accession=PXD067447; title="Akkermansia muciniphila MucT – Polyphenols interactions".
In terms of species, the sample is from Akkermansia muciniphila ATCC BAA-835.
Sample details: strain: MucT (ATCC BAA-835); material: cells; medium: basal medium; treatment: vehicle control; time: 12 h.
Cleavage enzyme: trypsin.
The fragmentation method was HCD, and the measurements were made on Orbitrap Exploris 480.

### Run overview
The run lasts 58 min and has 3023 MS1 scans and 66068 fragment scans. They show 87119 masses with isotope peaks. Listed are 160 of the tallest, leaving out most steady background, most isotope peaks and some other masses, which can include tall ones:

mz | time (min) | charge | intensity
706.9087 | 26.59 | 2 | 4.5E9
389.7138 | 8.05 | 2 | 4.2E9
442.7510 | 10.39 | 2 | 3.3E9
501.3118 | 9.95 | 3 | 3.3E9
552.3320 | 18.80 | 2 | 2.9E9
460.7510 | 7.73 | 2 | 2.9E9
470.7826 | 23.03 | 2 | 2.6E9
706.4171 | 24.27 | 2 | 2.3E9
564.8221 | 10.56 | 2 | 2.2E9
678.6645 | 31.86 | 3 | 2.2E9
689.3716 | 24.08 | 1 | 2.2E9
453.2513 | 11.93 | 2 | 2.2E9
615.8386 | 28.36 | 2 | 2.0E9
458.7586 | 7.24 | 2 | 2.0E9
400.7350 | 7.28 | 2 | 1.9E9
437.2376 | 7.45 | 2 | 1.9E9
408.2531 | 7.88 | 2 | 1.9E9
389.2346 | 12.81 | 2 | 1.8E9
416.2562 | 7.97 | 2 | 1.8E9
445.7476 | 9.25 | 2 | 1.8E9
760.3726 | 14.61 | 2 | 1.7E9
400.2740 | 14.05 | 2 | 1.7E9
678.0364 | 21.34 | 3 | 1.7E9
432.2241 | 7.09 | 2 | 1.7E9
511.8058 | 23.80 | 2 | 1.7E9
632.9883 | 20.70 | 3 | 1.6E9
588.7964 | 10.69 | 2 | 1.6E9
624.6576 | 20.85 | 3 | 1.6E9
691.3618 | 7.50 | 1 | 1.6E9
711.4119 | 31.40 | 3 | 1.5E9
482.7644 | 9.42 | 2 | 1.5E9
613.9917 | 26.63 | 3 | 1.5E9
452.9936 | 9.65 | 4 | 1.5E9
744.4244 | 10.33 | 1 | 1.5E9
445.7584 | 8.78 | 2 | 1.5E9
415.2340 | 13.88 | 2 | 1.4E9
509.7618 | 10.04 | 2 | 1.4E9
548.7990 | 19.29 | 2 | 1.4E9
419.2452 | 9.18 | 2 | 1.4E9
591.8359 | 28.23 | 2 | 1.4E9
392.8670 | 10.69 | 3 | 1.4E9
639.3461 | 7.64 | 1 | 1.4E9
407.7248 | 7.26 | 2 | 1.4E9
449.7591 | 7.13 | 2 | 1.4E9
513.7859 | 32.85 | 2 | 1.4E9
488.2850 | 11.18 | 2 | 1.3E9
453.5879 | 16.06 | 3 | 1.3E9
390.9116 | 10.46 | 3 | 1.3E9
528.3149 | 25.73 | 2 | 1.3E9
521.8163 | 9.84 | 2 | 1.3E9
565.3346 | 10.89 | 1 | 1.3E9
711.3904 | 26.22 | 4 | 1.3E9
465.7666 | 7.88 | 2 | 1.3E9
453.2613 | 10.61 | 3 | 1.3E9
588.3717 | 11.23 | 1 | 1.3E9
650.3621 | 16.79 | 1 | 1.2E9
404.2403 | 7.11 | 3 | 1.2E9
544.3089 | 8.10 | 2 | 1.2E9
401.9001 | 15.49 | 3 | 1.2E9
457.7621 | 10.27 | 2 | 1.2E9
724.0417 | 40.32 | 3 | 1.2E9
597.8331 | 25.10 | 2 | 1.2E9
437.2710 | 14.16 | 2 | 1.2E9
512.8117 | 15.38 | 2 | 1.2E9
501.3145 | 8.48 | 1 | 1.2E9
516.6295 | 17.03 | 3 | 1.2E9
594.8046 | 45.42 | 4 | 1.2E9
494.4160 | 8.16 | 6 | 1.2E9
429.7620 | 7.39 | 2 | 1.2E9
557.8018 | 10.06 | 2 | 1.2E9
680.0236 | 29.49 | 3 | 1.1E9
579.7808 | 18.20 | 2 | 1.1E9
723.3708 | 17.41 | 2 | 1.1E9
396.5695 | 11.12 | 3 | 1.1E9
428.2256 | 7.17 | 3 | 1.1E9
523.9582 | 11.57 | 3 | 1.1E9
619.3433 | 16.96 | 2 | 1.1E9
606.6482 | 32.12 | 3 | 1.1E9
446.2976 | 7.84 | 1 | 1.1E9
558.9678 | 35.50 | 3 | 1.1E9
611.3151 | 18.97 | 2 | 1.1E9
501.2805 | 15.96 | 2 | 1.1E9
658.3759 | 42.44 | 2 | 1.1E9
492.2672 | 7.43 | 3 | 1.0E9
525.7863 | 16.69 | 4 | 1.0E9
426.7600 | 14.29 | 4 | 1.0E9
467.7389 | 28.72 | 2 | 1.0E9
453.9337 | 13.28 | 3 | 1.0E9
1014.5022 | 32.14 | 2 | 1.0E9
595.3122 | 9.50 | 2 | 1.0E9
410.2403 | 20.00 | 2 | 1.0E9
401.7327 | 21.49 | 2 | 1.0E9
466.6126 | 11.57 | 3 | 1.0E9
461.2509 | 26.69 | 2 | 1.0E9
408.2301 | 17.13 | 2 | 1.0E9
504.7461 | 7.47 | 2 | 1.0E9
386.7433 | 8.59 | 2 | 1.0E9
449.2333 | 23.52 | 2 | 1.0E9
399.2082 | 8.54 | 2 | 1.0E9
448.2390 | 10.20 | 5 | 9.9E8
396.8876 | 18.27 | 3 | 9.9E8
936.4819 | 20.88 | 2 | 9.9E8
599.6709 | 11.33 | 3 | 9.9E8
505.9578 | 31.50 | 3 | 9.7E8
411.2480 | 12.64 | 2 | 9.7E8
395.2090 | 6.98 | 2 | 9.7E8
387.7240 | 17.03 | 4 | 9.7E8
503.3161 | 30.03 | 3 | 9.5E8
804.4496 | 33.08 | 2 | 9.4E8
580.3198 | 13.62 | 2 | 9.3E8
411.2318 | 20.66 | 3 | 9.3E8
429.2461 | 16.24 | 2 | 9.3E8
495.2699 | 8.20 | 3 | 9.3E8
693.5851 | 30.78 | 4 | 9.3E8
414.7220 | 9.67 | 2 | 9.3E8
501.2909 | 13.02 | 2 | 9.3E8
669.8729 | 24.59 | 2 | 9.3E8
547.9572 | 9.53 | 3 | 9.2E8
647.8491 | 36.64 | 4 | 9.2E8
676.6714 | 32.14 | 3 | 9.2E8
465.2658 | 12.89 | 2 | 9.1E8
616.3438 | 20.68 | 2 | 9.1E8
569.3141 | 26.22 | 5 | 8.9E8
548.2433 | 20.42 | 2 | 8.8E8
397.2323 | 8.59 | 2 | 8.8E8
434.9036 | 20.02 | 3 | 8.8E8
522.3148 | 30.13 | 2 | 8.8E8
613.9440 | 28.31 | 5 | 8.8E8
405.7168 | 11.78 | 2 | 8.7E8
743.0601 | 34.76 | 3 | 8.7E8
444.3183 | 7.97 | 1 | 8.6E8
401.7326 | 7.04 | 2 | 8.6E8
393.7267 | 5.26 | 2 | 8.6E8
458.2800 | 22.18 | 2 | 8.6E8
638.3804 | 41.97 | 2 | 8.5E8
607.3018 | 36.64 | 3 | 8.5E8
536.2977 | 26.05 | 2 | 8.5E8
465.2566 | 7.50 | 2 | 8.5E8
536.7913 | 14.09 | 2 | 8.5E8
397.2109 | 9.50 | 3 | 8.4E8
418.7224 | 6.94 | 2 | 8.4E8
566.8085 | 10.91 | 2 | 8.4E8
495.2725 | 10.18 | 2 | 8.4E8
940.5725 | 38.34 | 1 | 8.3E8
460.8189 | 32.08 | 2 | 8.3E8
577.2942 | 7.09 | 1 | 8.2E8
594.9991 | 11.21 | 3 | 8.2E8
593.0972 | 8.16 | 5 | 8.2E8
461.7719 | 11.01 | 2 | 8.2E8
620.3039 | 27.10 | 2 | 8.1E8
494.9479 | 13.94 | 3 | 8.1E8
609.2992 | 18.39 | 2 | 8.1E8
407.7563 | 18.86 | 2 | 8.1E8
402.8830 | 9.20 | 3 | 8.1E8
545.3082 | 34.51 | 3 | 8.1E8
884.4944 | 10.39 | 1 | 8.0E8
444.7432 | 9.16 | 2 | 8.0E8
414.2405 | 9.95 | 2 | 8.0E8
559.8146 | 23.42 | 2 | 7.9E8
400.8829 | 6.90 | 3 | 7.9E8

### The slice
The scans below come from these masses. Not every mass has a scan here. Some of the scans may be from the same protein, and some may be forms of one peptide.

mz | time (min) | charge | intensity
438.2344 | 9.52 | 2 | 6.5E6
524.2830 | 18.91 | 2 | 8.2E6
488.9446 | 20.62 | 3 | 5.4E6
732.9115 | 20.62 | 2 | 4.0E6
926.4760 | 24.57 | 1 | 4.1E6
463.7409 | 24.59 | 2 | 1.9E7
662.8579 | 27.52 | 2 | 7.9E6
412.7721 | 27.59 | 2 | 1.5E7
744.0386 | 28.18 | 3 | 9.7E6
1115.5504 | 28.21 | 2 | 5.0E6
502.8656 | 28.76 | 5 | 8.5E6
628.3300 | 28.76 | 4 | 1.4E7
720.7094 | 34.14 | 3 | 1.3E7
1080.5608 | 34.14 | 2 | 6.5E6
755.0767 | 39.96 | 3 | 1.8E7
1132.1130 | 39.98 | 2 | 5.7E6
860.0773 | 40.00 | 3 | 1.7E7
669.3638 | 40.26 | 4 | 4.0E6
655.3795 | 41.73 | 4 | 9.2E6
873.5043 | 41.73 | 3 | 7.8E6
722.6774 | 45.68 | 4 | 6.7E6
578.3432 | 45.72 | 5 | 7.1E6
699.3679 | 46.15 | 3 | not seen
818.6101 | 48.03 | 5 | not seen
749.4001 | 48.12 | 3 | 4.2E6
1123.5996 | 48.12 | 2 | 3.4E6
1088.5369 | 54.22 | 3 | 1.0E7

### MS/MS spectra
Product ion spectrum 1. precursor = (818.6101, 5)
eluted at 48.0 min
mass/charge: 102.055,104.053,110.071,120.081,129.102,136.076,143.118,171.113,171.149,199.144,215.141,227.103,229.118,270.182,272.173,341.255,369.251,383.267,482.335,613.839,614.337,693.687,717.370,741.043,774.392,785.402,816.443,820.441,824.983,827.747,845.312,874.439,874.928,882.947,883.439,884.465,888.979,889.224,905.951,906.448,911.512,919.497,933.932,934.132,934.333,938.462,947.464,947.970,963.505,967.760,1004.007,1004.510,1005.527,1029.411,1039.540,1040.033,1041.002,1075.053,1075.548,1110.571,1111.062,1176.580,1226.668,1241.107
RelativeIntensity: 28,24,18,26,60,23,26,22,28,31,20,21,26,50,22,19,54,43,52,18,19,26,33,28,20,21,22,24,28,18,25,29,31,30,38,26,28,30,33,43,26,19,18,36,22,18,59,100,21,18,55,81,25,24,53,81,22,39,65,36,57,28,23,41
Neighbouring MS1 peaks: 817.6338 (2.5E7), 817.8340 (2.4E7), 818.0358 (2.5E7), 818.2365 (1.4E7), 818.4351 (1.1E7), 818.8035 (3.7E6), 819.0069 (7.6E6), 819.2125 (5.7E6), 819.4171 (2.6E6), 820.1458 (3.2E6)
Sequences that fit:
#1 VVAVLPEEGMDADALVEMAAALEQGSEHPVGKAVYEHAR (confidence 0.90)
Source protein: Heavy metal translocating P-type ATPase (Amuc_0876, B2UQH4)
Matched peaks:
  947.970 y17++ iso1
  1004.510 y18++ iso1
  1040.033 y19++ iso1
  1075.548 y20++ iso1
  947.464 y17++
  1004.007 y18++
  369.251 b4+
  1039.540 y19++
  482.335 b5+
  270.182 b3+
  383.267 int. VAVL
  1075.053 y20++
  1110.571 y21++
  199.144 b2+
  882.947 y16++
  874.439 y16-NH3++
  102.055 imm E
  171.149 a2+
  104.053 imm M
  1226.668 y11+
  136.076 imm Y
  774.392 y6+
  341.255 a4+
  614.337 y11++ iso1
  938.462 y17-H2O++
  613.839 y11++
  110.071 imm H

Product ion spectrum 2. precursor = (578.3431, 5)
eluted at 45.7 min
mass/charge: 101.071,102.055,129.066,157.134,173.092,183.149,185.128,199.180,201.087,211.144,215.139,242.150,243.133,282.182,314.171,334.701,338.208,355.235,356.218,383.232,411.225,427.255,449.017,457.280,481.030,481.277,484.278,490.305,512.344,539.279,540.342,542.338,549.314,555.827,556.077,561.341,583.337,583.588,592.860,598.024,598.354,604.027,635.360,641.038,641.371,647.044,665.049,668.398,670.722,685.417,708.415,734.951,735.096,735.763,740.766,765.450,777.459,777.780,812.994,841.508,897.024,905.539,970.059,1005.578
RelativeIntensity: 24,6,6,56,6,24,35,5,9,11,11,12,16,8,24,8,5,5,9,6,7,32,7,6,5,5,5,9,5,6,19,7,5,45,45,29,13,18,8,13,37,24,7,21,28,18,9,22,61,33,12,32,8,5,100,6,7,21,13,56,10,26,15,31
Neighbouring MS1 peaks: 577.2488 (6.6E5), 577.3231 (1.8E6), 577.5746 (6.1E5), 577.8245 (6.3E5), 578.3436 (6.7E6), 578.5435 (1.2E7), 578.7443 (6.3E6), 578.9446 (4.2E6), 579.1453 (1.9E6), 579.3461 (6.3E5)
Sequences that fit:
#1 ALELLQPLAEQGGVVGKEAKELIGRLR (confidence 0.99)
Source protein: LysM domain-containing protein (Amuc_0977, B2UQS4)
Matched peaks:
  740.766 y21+++
  670.722 y19+++
  841.508 y16++
  157.134 a2+
  185.128 b2+
  685.417 y12++
  734.951 y13++
  427.255 b4+
  1005.578 y19++
  561.341 y16+++
  905.539 y17++
  314.171 b3+
  183.149 int. PL-CO
  101.071 imm Q
  604.027 y17+++
  668.398 b6+
  540.342 b5+
  647.044 y18+++
  243.133 int. LE
  970.059 y18++
  812.994 y15++
  242.150 int. LQ
  708.415 y20+++
  211.144 int. PL
  215.139 int. LE-CO
  897.024 y17-NH3++
  356.218 int. LEL
  201.087 int. AE
  490.305 y13+++
  282.182 int. PLA
  592.860 y10++
  542.338 y15+++
  411.225 int. PLAE
  173.092 int. AE-CO
  457.280 y12+++
  539.279 int. PLAEQ
  102.055 imm E
  765.450 b7+
  355.235 int. LLQ
  338.208 int. LEL-H2O
  484.278 int. ELLQ
  512.344 a5+

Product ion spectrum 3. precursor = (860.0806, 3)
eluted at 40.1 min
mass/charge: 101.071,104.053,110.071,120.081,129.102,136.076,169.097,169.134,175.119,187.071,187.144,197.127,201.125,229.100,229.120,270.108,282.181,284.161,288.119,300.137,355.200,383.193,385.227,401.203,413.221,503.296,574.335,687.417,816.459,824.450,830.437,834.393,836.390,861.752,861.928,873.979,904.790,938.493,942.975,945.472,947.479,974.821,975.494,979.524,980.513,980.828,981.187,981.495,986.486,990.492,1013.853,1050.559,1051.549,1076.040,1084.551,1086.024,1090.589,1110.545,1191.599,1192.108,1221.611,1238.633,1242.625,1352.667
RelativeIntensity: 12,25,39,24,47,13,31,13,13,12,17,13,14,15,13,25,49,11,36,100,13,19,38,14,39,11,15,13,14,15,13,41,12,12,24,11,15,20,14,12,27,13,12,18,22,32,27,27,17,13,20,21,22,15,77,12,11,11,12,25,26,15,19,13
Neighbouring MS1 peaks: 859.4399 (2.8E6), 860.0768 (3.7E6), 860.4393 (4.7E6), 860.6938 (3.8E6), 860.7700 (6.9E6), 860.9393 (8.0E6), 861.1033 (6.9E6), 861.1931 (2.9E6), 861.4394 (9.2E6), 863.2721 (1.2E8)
Sequences that fit:
#1 KQDVVMADQAPYDGLLGWEC[Propionamide]IR (confidence 0.35)
Source protein: PDZ domain-containing protein (Amuc_0119, B2ULS0), if the peptide is right
Matched peaks:
  834.393 y6+
  947.479 y7+
  104.053 imm M
  120.081 b2-H2O++
  136.076 imm Y
  175.119 y1+
  101.071 imm Q

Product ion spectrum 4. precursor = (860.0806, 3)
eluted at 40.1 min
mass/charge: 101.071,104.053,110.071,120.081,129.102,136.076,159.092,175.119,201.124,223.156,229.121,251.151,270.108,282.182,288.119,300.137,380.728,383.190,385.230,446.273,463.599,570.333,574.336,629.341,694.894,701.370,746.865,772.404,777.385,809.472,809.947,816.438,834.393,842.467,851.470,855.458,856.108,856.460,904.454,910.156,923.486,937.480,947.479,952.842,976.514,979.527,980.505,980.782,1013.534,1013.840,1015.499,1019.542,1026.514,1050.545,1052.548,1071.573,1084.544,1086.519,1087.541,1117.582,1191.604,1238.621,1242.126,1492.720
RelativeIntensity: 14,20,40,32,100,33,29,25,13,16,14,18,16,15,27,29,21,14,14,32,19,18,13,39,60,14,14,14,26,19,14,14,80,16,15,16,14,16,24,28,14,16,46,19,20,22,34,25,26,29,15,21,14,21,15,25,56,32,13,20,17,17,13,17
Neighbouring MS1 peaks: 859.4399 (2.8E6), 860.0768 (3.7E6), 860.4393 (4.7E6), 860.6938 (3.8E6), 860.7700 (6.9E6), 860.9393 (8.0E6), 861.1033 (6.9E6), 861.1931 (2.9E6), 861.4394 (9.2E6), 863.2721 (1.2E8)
Sequences that fit:
#1 KQDVVMADQAPYDGLLGWEC[Propionamide]IR (confidence 0.35)
Source protein: PDZ domain-containing protein (Amuc_0119, B2ULS0), if the peptide is right
Matched peaks:
  834.393 y6+
  947.479 y7+
  136.076 imm Y
  120.081 b2-H2O++
  1086.519 b10+
  159.092 imm W
  777.385 y5+
  175.119 y1+
  1117.582 y9+
  104.053 imm M
  570.333 b5+
  1492.720 y12+
  1015.499 b9+
  101.071 imm Q
  701.370 b6+
  772.404 b7+
  746.865 y12++

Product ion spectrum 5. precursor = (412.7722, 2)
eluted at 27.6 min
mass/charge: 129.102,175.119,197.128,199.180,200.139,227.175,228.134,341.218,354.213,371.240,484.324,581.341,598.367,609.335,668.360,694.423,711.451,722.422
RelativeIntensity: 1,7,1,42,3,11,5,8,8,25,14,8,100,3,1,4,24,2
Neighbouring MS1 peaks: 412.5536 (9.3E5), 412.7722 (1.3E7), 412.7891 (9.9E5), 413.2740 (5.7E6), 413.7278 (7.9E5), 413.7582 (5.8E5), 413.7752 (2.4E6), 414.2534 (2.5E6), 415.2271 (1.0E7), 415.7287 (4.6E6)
Sequences that fit:
#1 LLNLPVR (confidence 0.99)
Source protein: Heavy metal translocating P-type ATPase (Amuc_0876, B2UQH4)
Matched peaks:
  598.367 y5+
  199.180 a2+
  371.240 y3+
  711.451 y6+
  484.324 y4+
  227.175 b2+
  354.213 y3-NH3+
  341.218 b3+
  581.341 y5-NH3+
  175.119 y1+
  228.134 int. LN
  694.423 y6-NH3+
  200.139 int. LN-CO
  197.128 int. PV

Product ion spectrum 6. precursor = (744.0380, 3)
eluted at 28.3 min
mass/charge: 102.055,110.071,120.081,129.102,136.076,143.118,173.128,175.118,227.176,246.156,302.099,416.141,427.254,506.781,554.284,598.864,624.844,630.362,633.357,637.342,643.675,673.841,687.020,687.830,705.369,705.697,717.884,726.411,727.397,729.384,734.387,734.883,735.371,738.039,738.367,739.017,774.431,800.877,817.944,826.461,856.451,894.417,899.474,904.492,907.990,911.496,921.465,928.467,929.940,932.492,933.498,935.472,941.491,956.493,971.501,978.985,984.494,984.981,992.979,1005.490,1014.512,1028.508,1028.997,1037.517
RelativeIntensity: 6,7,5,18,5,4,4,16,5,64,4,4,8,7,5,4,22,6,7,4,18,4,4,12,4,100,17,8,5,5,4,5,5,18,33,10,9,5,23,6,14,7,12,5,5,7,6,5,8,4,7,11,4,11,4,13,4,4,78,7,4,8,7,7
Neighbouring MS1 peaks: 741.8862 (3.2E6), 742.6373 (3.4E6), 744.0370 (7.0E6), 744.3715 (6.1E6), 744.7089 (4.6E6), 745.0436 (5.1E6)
Sequences that fit:
#1 DGENYSLWPRRPEALAEAR (confidence 0.99)
Source protein: LysM domain-containing protein (Amuc_0977, B2UQS4)
Matched peaks:
  705.697 y18+++
  992.979 b17++
  246.156 y2+
  738.367 p-NH3+++
  817.944 y14-NH3++
  624.844 y11-NH3++
  643.675 y16+++
  738.039 p-H2O+++
  717.884 y12-NH3++
  175.118 y1+
  856.451 y8+
  687.830 b11++
  899.474 y15-NH3++
  956.493 y16-NH3++
  774.431 y13-NH3++
  1028.508 b18++
  726.411 y12++
  506.781 y9++
  633.357 y11++
  630.362 y6+
  102.055 imm E
  826.461 y14++
  928.467 b16++
  136.076 imm Y
  800.877 b13++
  907.990 y15++
  302.099 b3+
  416.141 b4+

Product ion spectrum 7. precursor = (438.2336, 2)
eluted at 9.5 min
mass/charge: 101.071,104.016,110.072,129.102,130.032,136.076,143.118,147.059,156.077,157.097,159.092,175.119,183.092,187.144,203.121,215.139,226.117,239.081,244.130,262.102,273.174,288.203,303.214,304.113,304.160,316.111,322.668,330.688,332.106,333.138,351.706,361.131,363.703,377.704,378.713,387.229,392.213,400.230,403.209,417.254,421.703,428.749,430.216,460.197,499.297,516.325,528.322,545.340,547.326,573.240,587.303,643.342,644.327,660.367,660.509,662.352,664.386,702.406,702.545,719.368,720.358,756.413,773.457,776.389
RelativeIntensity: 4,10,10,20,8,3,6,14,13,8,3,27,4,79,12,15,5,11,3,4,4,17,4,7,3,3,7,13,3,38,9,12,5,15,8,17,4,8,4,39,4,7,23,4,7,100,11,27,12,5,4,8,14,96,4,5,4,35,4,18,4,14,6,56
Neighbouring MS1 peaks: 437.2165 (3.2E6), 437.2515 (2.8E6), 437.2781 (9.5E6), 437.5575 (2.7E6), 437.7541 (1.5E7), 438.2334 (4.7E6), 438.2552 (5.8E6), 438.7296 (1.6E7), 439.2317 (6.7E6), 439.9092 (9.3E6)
Sequences that fit:
#1 VGGDSTLAR (confidence 0.99)
Source protein: Heavy metal translocating P-type ATPase (Amuc_0876, B2UQH4)
Matched peaks:
  776.389 y8+
  175.119 y1+
  129.102 a2+
  719.368 y7+
  547.326 y5+
  157.097 b2+
  662.352 y6+
Another precursor seems to contribute: TLDKEIR (2+), giving b2+ 215.139, y2+ 288.203, y4+ 545.340, b5+ 587.303, y5+ 660.367, y6+ 773.457

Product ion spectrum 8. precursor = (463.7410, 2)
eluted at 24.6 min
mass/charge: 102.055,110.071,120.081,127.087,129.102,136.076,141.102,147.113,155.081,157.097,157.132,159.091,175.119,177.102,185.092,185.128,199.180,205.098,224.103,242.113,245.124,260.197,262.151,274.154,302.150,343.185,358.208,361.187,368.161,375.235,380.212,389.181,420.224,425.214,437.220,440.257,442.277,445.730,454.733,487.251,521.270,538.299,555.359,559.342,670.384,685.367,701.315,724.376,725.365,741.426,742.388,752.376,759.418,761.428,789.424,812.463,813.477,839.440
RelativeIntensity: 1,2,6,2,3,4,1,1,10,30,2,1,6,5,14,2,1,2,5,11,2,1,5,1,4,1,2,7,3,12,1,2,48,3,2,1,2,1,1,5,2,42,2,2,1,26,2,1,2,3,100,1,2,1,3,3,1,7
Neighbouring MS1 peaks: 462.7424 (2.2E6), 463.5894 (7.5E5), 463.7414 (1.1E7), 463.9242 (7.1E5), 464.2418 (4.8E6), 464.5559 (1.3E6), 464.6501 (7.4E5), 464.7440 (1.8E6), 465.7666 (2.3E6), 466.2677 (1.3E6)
Sequences that fit:
#1 SPGFYLSR (confidence 0.99)
Source protein: LysM domain-containing protein (Amuc_0977, B2UQS4)
Matched peaks:
  742.388 y6+
  420.224 y7++
  538.299 y4+
  157.097 a2+
  685.367 y5+
  185.092 b2+
  375.235 y3+
  242.113 b3+
  155.081 int. PG
  361.187 a4+
  839.440 y7+
  175.119 y1+
  120.081 imm F
  224.103 b3-H2O+
  177.102 int. GF-CO
  262.151 y2+
  136.076 imm Y
  302.150 int. PGF
  368.161 int. GFY
  245.124 y2-NH3+
  389.181 b4+
  127.087 int. PG-CO
  205.098 int. GF
  358.208 y3-NH3+
  725.365 y6-NH3+
  521.270 y4-NH3+
  724.376 y6-H2O+
  343.185 y5++
  454.733 p-H2O++

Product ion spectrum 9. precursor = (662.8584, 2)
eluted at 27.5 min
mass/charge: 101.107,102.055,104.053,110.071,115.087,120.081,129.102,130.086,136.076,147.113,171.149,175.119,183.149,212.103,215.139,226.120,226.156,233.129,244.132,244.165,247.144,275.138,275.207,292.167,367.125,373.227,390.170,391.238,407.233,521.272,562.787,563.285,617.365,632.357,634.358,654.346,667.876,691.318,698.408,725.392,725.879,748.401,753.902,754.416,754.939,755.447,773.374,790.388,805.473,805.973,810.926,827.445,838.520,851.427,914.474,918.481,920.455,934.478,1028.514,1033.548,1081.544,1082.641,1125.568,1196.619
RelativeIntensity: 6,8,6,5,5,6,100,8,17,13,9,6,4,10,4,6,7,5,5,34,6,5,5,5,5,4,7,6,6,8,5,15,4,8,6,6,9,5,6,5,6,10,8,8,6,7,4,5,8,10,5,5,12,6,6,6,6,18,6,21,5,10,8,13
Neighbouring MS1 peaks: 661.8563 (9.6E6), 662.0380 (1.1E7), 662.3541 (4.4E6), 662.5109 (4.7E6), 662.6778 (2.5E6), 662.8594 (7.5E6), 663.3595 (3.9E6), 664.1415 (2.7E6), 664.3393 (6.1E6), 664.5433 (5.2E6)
Sequences that fit:
#1 KYVWNINYPK (confidence 0.99)
Source protein: PDZ domain-containing protein (Amuc_0119, B2ULS0)
Matched peaks:
  129.102 y1-H2O+
  244.165 y2+
  1033.548 y8+
  934.478 y7+
  136.076 imm Y
  147.113 y1+
  1196.619 y9+
  748.401 y6+
  521.272 y4+
  130.086 y1-NH3+
  226.156 y2-H2O+
  391.238 b3+
  918.481 b7+
  634.358 y5+
  407.233 y3+
  654.346 p-NH3++
  101.107 a1+
  292.167 b2+
  1081.544 b8+
  275.138 b2-NH3+
  373.227 b3-H2O+

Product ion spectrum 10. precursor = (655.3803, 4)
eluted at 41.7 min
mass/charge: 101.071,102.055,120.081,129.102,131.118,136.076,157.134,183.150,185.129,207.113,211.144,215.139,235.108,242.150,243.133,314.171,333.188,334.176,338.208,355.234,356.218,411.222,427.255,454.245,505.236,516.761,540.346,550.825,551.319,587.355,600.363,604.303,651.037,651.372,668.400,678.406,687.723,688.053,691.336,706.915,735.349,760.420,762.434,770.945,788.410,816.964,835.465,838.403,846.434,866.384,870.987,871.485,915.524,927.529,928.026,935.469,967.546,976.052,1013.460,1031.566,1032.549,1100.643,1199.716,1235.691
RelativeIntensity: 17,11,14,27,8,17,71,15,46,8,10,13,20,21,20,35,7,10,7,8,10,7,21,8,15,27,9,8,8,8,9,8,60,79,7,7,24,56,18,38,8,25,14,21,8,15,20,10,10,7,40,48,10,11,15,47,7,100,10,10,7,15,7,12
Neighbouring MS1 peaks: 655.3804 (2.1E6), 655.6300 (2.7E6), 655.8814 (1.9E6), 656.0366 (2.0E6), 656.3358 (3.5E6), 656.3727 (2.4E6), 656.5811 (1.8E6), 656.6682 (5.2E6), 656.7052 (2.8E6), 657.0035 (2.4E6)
Against scan 2, this peptide measures about 269.19 Da lighter. Recurring here: scan 2's b2+, b3+, b4+, b5+ and b6+. Shifted by that mass, divided by the ion's charge: that scan's y12++ to 550.825 (y10++ here), y13++ to 600.363 (y11++ here), y15++ to 678.406 (y13++ here), y16++ to 706.915 (y14++ here), y17++ to 770.945 (y15++ here).
Sequences that fit:
#1 ALELLQPLAEQGGVVGKEAKELIGR (confidence 0.99)
Source protein: LysM domain-containing protein (Amuc_0977, B2UQS4)
Matched peaks:
  976.052 y19++
  651.372 b6-NH3+
  157.134 a2+
  651.037 y19+++
  871.485 y17++ iso1
  185.129 b2+
  870.987 y17++
  706.915 y14++
  314.171 b3+
  242.150 int. LQ
  770.945 y15++
  427.255 b4+
  243.133 int. LE
  835.465 y16++
  101.071 imm Q
  183.150 int. PL-CO
  928.026 y18++ iso1
  1100.643 y10+
  762.434 y15-NH3++
  215.139 int. LE-CO
  927.529 y18++
  102.055 imm E
  1031.566 y20-NH3++
  211.144 int. PL
  915.524 y8+
  356.218 int. LEL
  600.363 y11++
  540.346 b5+
  587.355 y5+
  355.234 int. LLQ
  550.825 y10++
  967.546 y19-NH3++
  668.400 b6+
  411.222 int. PLAE
  1199.716 y11+
  678.406 y13++
  338.208 int. LEL-H2O
Another precursor seems to contribute: FILHYNFPPFSVGDTGR (3+), giving y3+ 333.188, y5+ 505.236, y6+ 604.303, y7+ 691.336, b6+ 788.410, y8+ 838.403

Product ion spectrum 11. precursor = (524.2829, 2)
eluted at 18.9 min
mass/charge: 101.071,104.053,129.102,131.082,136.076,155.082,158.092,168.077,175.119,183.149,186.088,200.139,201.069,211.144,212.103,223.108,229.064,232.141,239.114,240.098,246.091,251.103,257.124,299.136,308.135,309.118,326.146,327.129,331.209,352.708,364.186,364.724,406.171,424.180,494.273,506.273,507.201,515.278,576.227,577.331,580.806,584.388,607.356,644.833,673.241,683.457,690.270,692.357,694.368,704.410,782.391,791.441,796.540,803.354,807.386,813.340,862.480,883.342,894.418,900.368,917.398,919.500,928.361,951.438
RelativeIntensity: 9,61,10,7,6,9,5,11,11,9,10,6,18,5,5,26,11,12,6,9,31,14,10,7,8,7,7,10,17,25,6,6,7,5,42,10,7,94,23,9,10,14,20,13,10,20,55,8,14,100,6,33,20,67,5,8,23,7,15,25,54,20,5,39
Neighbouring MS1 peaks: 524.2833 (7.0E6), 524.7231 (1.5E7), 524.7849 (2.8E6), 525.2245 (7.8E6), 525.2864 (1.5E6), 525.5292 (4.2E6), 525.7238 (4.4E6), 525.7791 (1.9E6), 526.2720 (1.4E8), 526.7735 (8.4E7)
Sequences that fit:
#1 QGASPLYVGR (confidence 0.99)
Source protein: Heavy metal translocating P-type ATPase (Amuc_0876, B2UQH4)
Matched peaks:
  704.410 y6+
  515.278 p-H2O++
  494.273 y4+
  791.441 y7+
  352.708 y6++
  862.480 y8+
  919.500 y9+
  607.356 y5+
  331.209 y3+
  232.141 y2+
  168.077 b2-H2O+
  175.119 y1+
  186.088 b2+
  257.124 b3+
  327.129 b4-NH3+
  240.098 b3-NH3+
  183.149 int. PL-CO
  101.071 a1+
  326.146 b4-H2O+
  239.114 b3-H2O+
  136.076 imm Y
  211.144 int. PL
  158.092 a2+
  424.180 b5-NH3+

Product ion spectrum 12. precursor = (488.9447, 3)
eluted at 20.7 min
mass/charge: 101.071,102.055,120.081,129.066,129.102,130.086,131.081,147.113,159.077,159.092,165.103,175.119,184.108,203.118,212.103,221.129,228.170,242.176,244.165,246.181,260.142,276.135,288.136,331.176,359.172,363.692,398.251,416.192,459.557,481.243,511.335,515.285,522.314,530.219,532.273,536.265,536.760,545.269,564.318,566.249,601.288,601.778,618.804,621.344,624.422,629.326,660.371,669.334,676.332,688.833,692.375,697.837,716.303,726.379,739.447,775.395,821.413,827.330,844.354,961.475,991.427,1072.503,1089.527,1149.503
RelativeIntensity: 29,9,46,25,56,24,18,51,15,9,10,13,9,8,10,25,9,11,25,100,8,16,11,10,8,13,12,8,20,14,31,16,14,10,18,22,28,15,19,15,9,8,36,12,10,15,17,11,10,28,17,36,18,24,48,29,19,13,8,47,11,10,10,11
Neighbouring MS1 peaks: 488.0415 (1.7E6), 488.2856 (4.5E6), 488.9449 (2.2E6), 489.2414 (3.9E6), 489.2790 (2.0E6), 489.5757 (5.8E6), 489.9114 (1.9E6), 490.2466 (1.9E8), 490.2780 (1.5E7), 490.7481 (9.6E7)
Sequences that fit:
#1 IRQLLDPNGPDVK (confidence 0.99)
Source protein: LysM domain-containing protein (Amuc_0977, B2UQS4)
Matched peaks:
  246.181 y2+
  129.102 y1-H2O+
  147.113 y1+
  739.447 b6+
  511.335 b4+
  101.071 imm Q
  130.086 y1-NH3+
  726.379 y7+
  515.285 y5+
  629.326 y6+
  363.692 y7++
  398.251 b3+
  624.422 b5+
  228.170 y2-H2O+
Another precursor seems to contribute: AGTFQWDKNGDVK (3+), giving b2+ 129.066, y5+ 532.273, y6+ 660.371, y7+ 775.395, y8+ 961.475, y9+ 1089.527

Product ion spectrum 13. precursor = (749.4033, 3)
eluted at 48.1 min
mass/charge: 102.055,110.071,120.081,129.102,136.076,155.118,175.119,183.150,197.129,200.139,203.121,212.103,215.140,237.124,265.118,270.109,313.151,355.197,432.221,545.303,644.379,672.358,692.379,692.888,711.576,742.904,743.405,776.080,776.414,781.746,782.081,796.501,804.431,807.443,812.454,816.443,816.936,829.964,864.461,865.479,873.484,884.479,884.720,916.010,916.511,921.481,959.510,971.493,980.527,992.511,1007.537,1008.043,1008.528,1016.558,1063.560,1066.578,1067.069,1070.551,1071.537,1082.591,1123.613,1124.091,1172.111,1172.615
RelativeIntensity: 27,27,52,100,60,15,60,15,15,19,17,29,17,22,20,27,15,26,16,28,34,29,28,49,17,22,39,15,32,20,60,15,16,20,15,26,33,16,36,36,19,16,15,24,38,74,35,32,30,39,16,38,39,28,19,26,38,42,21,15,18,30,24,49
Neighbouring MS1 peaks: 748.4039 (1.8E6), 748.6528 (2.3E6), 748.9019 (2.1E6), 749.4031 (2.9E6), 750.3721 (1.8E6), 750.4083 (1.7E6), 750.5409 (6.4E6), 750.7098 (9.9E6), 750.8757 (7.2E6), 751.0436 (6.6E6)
Sequences that fit:
#1 [Gln->pyro-Glu]-QFPSADKTLVLAAGGYVIDAAR (confidence 0.99)
Source protein: LysM domain-containing protein (Amuc_0977, B2UQS4)
Matched peaks:
  921.481 y9+
  175.119 y1+
  136.076 imm Y
  120.081 imm F
  1070.551 b10+
  992.511 y10+
  743.405 p-H2O+++
  864.461 y8+
  644.379 y6+
  971.493 b9+
  545.303 y5+
  807.443 y7+
  1063.560 y11+
  432.221 y4+

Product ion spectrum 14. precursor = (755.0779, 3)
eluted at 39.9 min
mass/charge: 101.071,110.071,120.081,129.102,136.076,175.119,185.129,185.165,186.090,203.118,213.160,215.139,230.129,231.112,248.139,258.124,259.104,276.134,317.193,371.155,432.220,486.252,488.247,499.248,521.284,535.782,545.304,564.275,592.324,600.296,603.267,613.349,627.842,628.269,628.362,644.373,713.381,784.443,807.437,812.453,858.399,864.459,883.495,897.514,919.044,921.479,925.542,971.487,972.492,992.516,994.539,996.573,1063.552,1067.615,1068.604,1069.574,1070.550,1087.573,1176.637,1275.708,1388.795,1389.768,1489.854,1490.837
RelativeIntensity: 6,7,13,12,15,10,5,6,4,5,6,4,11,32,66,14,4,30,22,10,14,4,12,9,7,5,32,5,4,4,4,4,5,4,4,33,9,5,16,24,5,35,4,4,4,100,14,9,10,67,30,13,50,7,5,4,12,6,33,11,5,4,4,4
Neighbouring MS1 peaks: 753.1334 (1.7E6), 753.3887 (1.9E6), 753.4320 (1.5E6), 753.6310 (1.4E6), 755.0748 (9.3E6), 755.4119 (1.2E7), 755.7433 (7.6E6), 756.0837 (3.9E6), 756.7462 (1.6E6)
Against scan 13, this peptide measures about 17.02 Da heavier. The peaks in common include that scan's y4+, y5+, y6+, y7+, y8+, y9+, y10+ and y11+. Moved by the same mass: scan 13's b10+ to 1087.573.
Sequences that fit:
#1 QFPSADKTLVLAAGGYVIDAAR (confidence 0.99)
Source protein: LysM domain-containing protein (Amuc_0977, B2UQS4)
Matched peaks:
  921.479 y9+
  992.516 y10+
  248.139 a2+
  1063.552 y11+
  864.459 y8+
  1176.637 y12+
  644.373 y6+
  545.304 y5+
  276.134 b2+
  994.539 y20++
  317.193 y3+
  807.437 y7+
  136.076 imm Y
  258.124 b2-H2O+
  432.220 y4+
  120.081 imm F
  1070.550 b10-NH3+
  488.247 y10-NH3++
  1275.708 y13+
  175.119 y1+
  972.492 b9-NH3+ iso1
  371.155 int. PSAD
  499.248 int. PSADK
  971.487 b9-NH3+
  101.071 a1+
  185.165 int. LV-CO
  1087.573 b10+
  213.160 int. LV
  535.782 b10-NH3++
  858.399 b8-NH3+
  185.129 int. LA
  1388.795 y14+
  627.842 b12-NH3++
  628.269 b6-H2O+
  259.104 b2-NH3+
  592.324 b11-NH3++
  600.296 int. PSADKT
  215.139 int. TL
  1069.574 b10-H2O+

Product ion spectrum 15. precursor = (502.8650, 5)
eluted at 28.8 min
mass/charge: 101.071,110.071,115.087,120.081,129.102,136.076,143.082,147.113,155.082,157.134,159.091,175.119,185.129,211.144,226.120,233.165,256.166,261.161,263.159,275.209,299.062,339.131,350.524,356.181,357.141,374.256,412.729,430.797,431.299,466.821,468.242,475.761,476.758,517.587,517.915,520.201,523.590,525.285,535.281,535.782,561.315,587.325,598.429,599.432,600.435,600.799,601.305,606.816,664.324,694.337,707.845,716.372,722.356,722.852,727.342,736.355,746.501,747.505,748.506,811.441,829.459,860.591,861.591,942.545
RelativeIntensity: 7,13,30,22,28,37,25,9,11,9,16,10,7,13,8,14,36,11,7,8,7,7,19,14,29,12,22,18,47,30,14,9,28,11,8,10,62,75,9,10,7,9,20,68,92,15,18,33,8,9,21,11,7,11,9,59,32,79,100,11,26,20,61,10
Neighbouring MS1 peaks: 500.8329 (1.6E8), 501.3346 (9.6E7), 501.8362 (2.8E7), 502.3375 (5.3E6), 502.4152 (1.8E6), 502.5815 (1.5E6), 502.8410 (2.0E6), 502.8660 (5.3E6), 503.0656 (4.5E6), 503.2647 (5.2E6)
Sequences that fit:
#1 SWNKLSLIPGSDYPQIADRHGR (confidence 0.99)
Source protein: PDZ domain-containing protein (Amuc_0119, B2ULS0)
Matched peaks:
  525.285 y9++
  523.590 y14+++
  736.355 y13++
  136.076 imm Y
  606.816 y10++
  357.141 int. PGSD
  476.758 y8++
  829.459 b7+
  412.729 y7++
  707.845 y12++
  350.524 y9+++
  159.091 imm W
  468.242 y8-NH3++
  110.071 imm H
  811.441 b7-H2O+
  716.372 b6+
  722.852 b13-NH3++
  942.545 b8+
  520.201 int. PGSDY
  175.119 y1+
  694.337 y6-NH3+
  664.324 y11++
  101.071 imm Q

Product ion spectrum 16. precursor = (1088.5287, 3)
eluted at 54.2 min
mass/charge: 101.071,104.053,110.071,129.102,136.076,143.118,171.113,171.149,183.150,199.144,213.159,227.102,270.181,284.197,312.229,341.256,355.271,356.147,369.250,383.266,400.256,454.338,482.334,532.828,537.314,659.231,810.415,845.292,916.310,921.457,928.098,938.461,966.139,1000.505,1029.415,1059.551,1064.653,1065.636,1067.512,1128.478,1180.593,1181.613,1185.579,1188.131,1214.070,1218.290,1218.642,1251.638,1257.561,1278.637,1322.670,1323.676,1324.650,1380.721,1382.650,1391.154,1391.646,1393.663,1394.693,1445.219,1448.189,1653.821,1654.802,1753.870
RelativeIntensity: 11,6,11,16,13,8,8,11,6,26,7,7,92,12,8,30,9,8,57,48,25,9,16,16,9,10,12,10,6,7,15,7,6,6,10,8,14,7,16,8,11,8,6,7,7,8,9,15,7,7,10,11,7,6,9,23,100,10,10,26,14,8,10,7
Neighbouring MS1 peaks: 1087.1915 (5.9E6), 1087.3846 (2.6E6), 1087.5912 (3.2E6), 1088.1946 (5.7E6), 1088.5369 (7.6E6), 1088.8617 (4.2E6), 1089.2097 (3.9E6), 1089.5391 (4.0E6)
Sequences that fit: no reliable match

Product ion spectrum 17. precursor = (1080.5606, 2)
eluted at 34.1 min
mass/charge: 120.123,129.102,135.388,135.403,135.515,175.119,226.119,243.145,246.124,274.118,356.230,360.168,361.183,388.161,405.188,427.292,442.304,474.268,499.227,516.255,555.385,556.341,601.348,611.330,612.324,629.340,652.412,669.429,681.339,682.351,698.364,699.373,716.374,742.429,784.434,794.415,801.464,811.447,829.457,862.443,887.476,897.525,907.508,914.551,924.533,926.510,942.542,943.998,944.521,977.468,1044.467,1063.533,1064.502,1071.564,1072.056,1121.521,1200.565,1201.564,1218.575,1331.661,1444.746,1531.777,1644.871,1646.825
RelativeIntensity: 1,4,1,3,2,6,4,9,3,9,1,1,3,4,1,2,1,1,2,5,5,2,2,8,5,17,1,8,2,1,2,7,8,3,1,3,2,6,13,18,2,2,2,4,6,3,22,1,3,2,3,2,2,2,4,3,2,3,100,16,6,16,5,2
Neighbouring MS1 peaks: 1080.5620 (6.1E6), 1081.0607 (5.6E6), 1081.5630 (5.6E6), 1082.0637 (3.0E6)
Compared with scan 15, this peptide measures about 350.18 Da lighter. The peaks in common include scan 15's b6+, b7+, b8+ and y1+.
Sequences that fit:
#1 SWNKLSLIPGSDYPQIADR (confidence 0.99)
Source protein: PDZ domain-containing protein (Amuc_0119, B2ULS0)
Matched peaks:
  1218.575 y11+
  942.542 b8+
  862.443 y7+
  629.340 b5+
  1331.661 y12+
  1531.777 y14+
  829.457 b7+
  243.145 int. NK
  274.118 b2+
  611.330 b5-H2O+
  716.374 b6+
  699.373 y6+
  1444.746 y13+
  175.119 y1+
  924.533 b8-H2O+
  811.447 b7-H2O+
  1644.871 y15+
  516.255 b4+
  226.119 int. PQ
  914.551 a8+
  388.161 b3+
  1121.521 y10+
  246.124 a2+
  361.183 y3+
  801.464 a7+
  698.364 b6-H2O+
  499.227 b4-NH3+
  601.348 a5+
  1064.502 y9+
  977.468 y8+
  1200.565 y11-H2O+
  427.292 int. LSLI
  442.304 int. KLSL
  356.230 int. NKL
  943.998 y17++
  474.268 y4+
  682.351 y6-NH3+
  360.168 a3+

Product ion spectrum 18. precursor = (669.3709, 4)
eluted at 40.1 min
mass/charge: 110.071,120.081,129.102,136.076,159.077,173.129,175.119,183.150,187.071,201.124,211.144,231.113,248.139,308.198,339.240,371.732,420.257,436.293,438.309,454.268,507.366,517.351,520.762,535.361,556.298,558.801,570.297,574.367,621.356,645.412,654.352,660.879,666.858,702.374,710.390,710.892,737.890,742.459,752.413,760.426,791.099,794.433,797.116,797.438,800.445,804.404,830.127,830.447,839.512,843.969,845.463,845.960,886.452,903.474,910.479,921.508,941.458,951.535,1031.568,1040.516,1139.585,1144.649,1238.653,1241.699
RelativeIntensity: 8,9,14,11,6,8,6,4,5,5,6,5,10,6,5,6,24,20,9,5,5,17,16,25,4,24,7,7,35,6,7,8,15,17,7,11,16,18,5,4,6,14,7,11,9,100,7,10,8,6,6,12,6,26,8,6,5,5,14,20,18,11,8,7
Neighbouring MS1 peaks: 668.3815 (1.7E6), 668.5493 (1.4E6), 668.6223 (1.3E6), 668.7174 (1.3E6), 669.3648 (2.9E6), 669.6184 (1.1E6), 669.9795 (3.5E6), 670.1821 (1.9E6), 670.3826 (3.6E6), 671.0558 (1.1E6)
Sequences that fit:
#1 QFPSADKTLVLAAGGYVIDAARGTPR (confidence 0.90)
Source protein: LysM domain-containing protein (Amuc_0977, B2UQS4)
Matched peaks:
  702.374 y14++
  737.890 y15++
  666.858 y13++
  794.433 y16++
  136.076 imm Y
  248.139 a2+
  120.081 imm F
  800.445 y24+++
  843.969 y17++
  175.119 y1+

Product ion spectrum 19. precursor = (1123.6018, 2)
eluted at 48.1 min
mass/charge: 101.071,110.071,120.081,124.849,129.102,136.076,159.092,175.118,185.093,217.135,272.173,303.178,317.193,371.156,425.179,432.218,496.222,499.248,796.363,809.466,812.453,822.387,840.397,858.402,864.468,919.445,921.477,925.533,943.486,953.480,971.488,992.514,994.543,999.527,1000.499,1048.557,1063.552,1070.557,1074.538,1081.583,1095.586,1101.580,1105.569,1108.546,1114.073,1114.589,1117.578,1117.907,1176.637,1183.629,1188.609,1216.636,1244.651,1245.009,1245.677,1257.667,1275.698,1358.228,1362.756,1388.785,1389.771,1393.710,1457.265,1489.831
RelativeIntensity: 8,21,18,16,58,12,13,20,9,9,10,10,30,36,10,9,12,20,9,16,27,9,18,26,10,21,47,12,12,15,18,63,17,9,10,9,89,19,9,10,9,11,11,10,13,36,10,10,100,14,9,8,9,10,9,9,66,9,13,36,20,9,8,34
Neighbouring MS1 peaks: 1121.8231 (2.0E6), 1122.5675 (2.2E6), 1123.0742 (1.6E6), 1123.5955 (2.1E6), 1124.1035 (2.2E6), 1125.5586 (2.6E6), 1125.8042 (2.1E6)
The same neutral mass as scan 13, at another charge and at about the same time. Recurring here: that scan's b9+, b10+, y1+, y4+, y8+, y9+, y10+ and y11+.
Sequences that fit:
#1 [Gln->pyro-Glu]-QFPSADKTLVLAAGGYVIDAAR (confidence 0.99)
Source protein: LysM domain-containing protein (Amuc_0977, B2UQS4)
Matched peaks:
  1176.637 y12+
  1063.552 y11+
  1275.698 y13+
  992.514 y10+
  921.477 y9+
  1114.589 p-H2O++
  1388.785 y14+
  371.156 int. PSAD
  1489.831 y15+
  317.193 y3+
  858.402 b8+
  499.248 int. PSADK
  175.118 y1+
  1070.557 b10+
  840.397 b8-H2O+
  120.081 imm F
  971.488 b9+
  994.543 y20++
  809.466 y16++
  953.480 b9-H2O+
  1183.629 b11+
  943.486 a9+
  136.076 imm Y
  496.222 b5-H2O+
  864.468 y8+
  425.179 b4-H2O+
  432.218 y4+
  185.093 int. PS
  101.071 imm Q

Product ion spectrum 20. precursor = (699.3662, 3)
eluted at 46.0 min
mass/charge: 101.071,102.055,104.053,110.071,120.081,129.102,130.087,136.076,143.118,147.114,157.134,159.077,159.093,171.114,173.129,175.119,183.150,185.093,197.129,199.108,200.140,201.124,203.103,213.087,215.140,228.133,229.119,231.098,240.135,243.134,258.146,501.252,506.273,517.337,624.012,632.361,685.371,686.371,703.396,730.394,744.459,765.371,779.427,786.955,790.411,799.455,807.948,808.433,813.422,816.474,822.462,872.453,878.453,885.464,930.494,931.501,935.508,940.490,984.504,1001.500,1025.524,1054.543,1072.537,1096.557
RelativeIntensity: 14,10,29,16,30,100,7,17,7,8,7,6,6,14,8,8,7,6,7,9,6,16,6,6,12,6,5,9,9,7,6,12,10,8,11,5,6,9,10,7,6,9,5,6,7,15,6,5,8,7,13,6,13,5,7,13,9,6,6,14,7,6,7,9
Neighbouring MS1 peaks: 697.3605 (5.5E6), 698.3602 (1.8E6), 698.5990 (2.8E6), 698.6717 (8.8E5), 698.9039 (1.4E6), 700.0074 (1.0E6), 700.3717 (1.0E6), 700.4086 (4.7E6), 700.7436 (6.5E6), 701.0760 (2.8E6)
Sequences that fit:
#1 KNVETAVKEDQASVSIYSK (confidence 0.50)
Source protein: a variant or close relative of LysM domain-containing protein (Amuc_0977, B2UQS4), if the peptide is right
Matched peaks:
  129.102 y1-H2O+
  136.076 imm Y
  101.071 imm Q
  102.055 imm E
  199.108 y3++
  1096.557 b10-H2O+
  813.422 y15++
  147.114 y1+
  130.087 y1-NH3+
  984.504 y18++

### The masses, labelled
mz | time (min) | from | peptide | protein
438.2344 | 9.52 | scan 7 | VGGDSTLAR | Heavy metal translocating P-type ATPase (B2UQH4)
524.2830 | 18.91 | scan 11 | QGASPLYVGR | Heavy metal translocating P-type ATPase (B2UQH4)
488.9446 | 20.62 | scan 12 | IRQLLDPNGPDVK | LysM domain-containing protein (B2UQS4)
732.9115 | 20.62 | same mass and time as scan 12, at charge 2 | IRQLLDPNGPDVK | LysM domain-containing protein (B2UQS4)
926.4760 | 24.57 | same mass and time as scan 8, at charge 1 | SPGFYLSR | LysM domain-containing protein (B2UQS4)
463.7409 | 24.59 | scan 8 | SPGFYLSR | LysM domain-containing protein (B2UQS4)
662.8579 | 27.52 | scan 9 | KYVWNINYPK | PDZ domain-containing protein (B2ULS0)
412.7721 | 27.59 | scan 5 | LLNLPVR | Heavy metal translocating P-type ATPase (B2UQH4)
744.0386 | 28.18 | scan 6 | DGENYSLWPRRPEALAEAR | LysM domain-containing protein (B2UQS4)
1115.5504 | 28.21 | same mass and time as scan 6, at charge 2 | DGENYSLWPRRPEALAEAR | LysM domain-containing protein (B2UQS4)
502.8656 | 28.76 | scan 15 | SWNKLSLIPGSDYPQIADRHGR | PDZ domain-containing protein (B2ULS0)
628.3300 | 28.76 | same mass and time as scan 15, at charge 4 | SWNKLSLIPGSDYPQIADRHGR | PDZ domain-containing protein (B2ULS0)
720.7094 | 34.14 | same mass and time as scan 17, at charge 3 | SWNKLSLIPGSDYPQIADR | PDZ domain-containing protein (B2ULS0)
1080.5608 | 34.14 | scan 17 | SWNKLSLIPGSDYPQIADR | PDZ domain-containing protein (B2ULS0)
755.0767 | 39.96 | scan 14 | QFPSADKTLVLAAGGYVIDAAR | LysM domain-containing protein (B2UQS4)
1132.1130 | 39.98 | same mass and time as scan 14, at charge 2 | QFPSADKTLVLAAGGYVIDAAR | LysM domain-containing protein (B2UQS4)
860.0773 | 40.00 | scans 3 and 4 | KQDVVMADQAPYDGLLGWEC[Propionamide]IR (only a guess) | PDZ domain-containing protein (B2ULS0), if the peptide is right
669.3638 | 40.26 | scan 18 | QFPSADKTLVLAAGGYVIDAARGTPR | LysM domain-containing protein (B2UQS4)
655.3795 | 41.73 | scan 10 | ALELLQPLAEQGGVVGKEAKELIGR | LysM domain-containing protein (B2UQS4)
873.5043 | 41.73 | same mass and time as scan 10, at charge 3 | ALELLQPLAEQGGVVGKEAKELIGR | LysM domain-containing protein (B2UQS4)
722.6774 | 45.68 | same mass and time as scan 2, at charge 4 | ALELLQPLAEQGGVVGKEAKELIGRLR | LysM domain-containing protein (B2UQS4)
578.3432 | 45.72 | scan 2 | ALELLQPLAEQGGVVGKEAKELIGRLR | LysM domain-containing protein (B2UQS4)
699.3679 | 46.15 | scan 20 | KNVETAVKEDQASVSIYSK (uncertain) | a variant or close relative of LysM domain-containing protein (B2UQS4), if the peptide is right
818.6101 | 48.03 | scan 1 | VVAVLPEEGMDADALVEMAAALEQGSEHPVGKAVYEHAR | Heavy metal translocating P-type ATPase (B2UQH4)
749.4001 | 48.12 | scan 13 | [Gln->pyro-Glu]-QFPSADKTLVLAAGGYVIDAAR | LysM domain-containing protein (B2UQS4)
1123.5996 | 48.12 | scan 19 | [Gln->pyro-Glu]-QFPSADKTLVLAAGGYVIDAAR | LysM domain-containing protein (B2UQS4)
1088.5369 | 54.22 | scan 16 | no label | -

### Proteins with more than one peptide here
- Scans 1, 5, 7 and 11: 4 peptides of Heavy metal translocating P-type ATPase (Amuc_0876, B2UQH4). These scans cover residues 317-325, 444-489 and 539-548 of its 750 residues.
- Scans 2, 6, 8, 10, 12, 13, 14, 18 and 19: 7 peptides of LysM domain-containing protein (Amuc_0977, B2UQS4). These scans cover residues 13-31, 42-81 and 183-216 of its 242 residues. Scan 20 may belong here too.
- Scans 9, 15 and 17: 3 peptides of PDZ domain-containing protein (Amuc_0119, B2ULS0). These scans cover residues 125-134 and 149-170 of its 439 residues. Scans 3 and 4 may belong here too.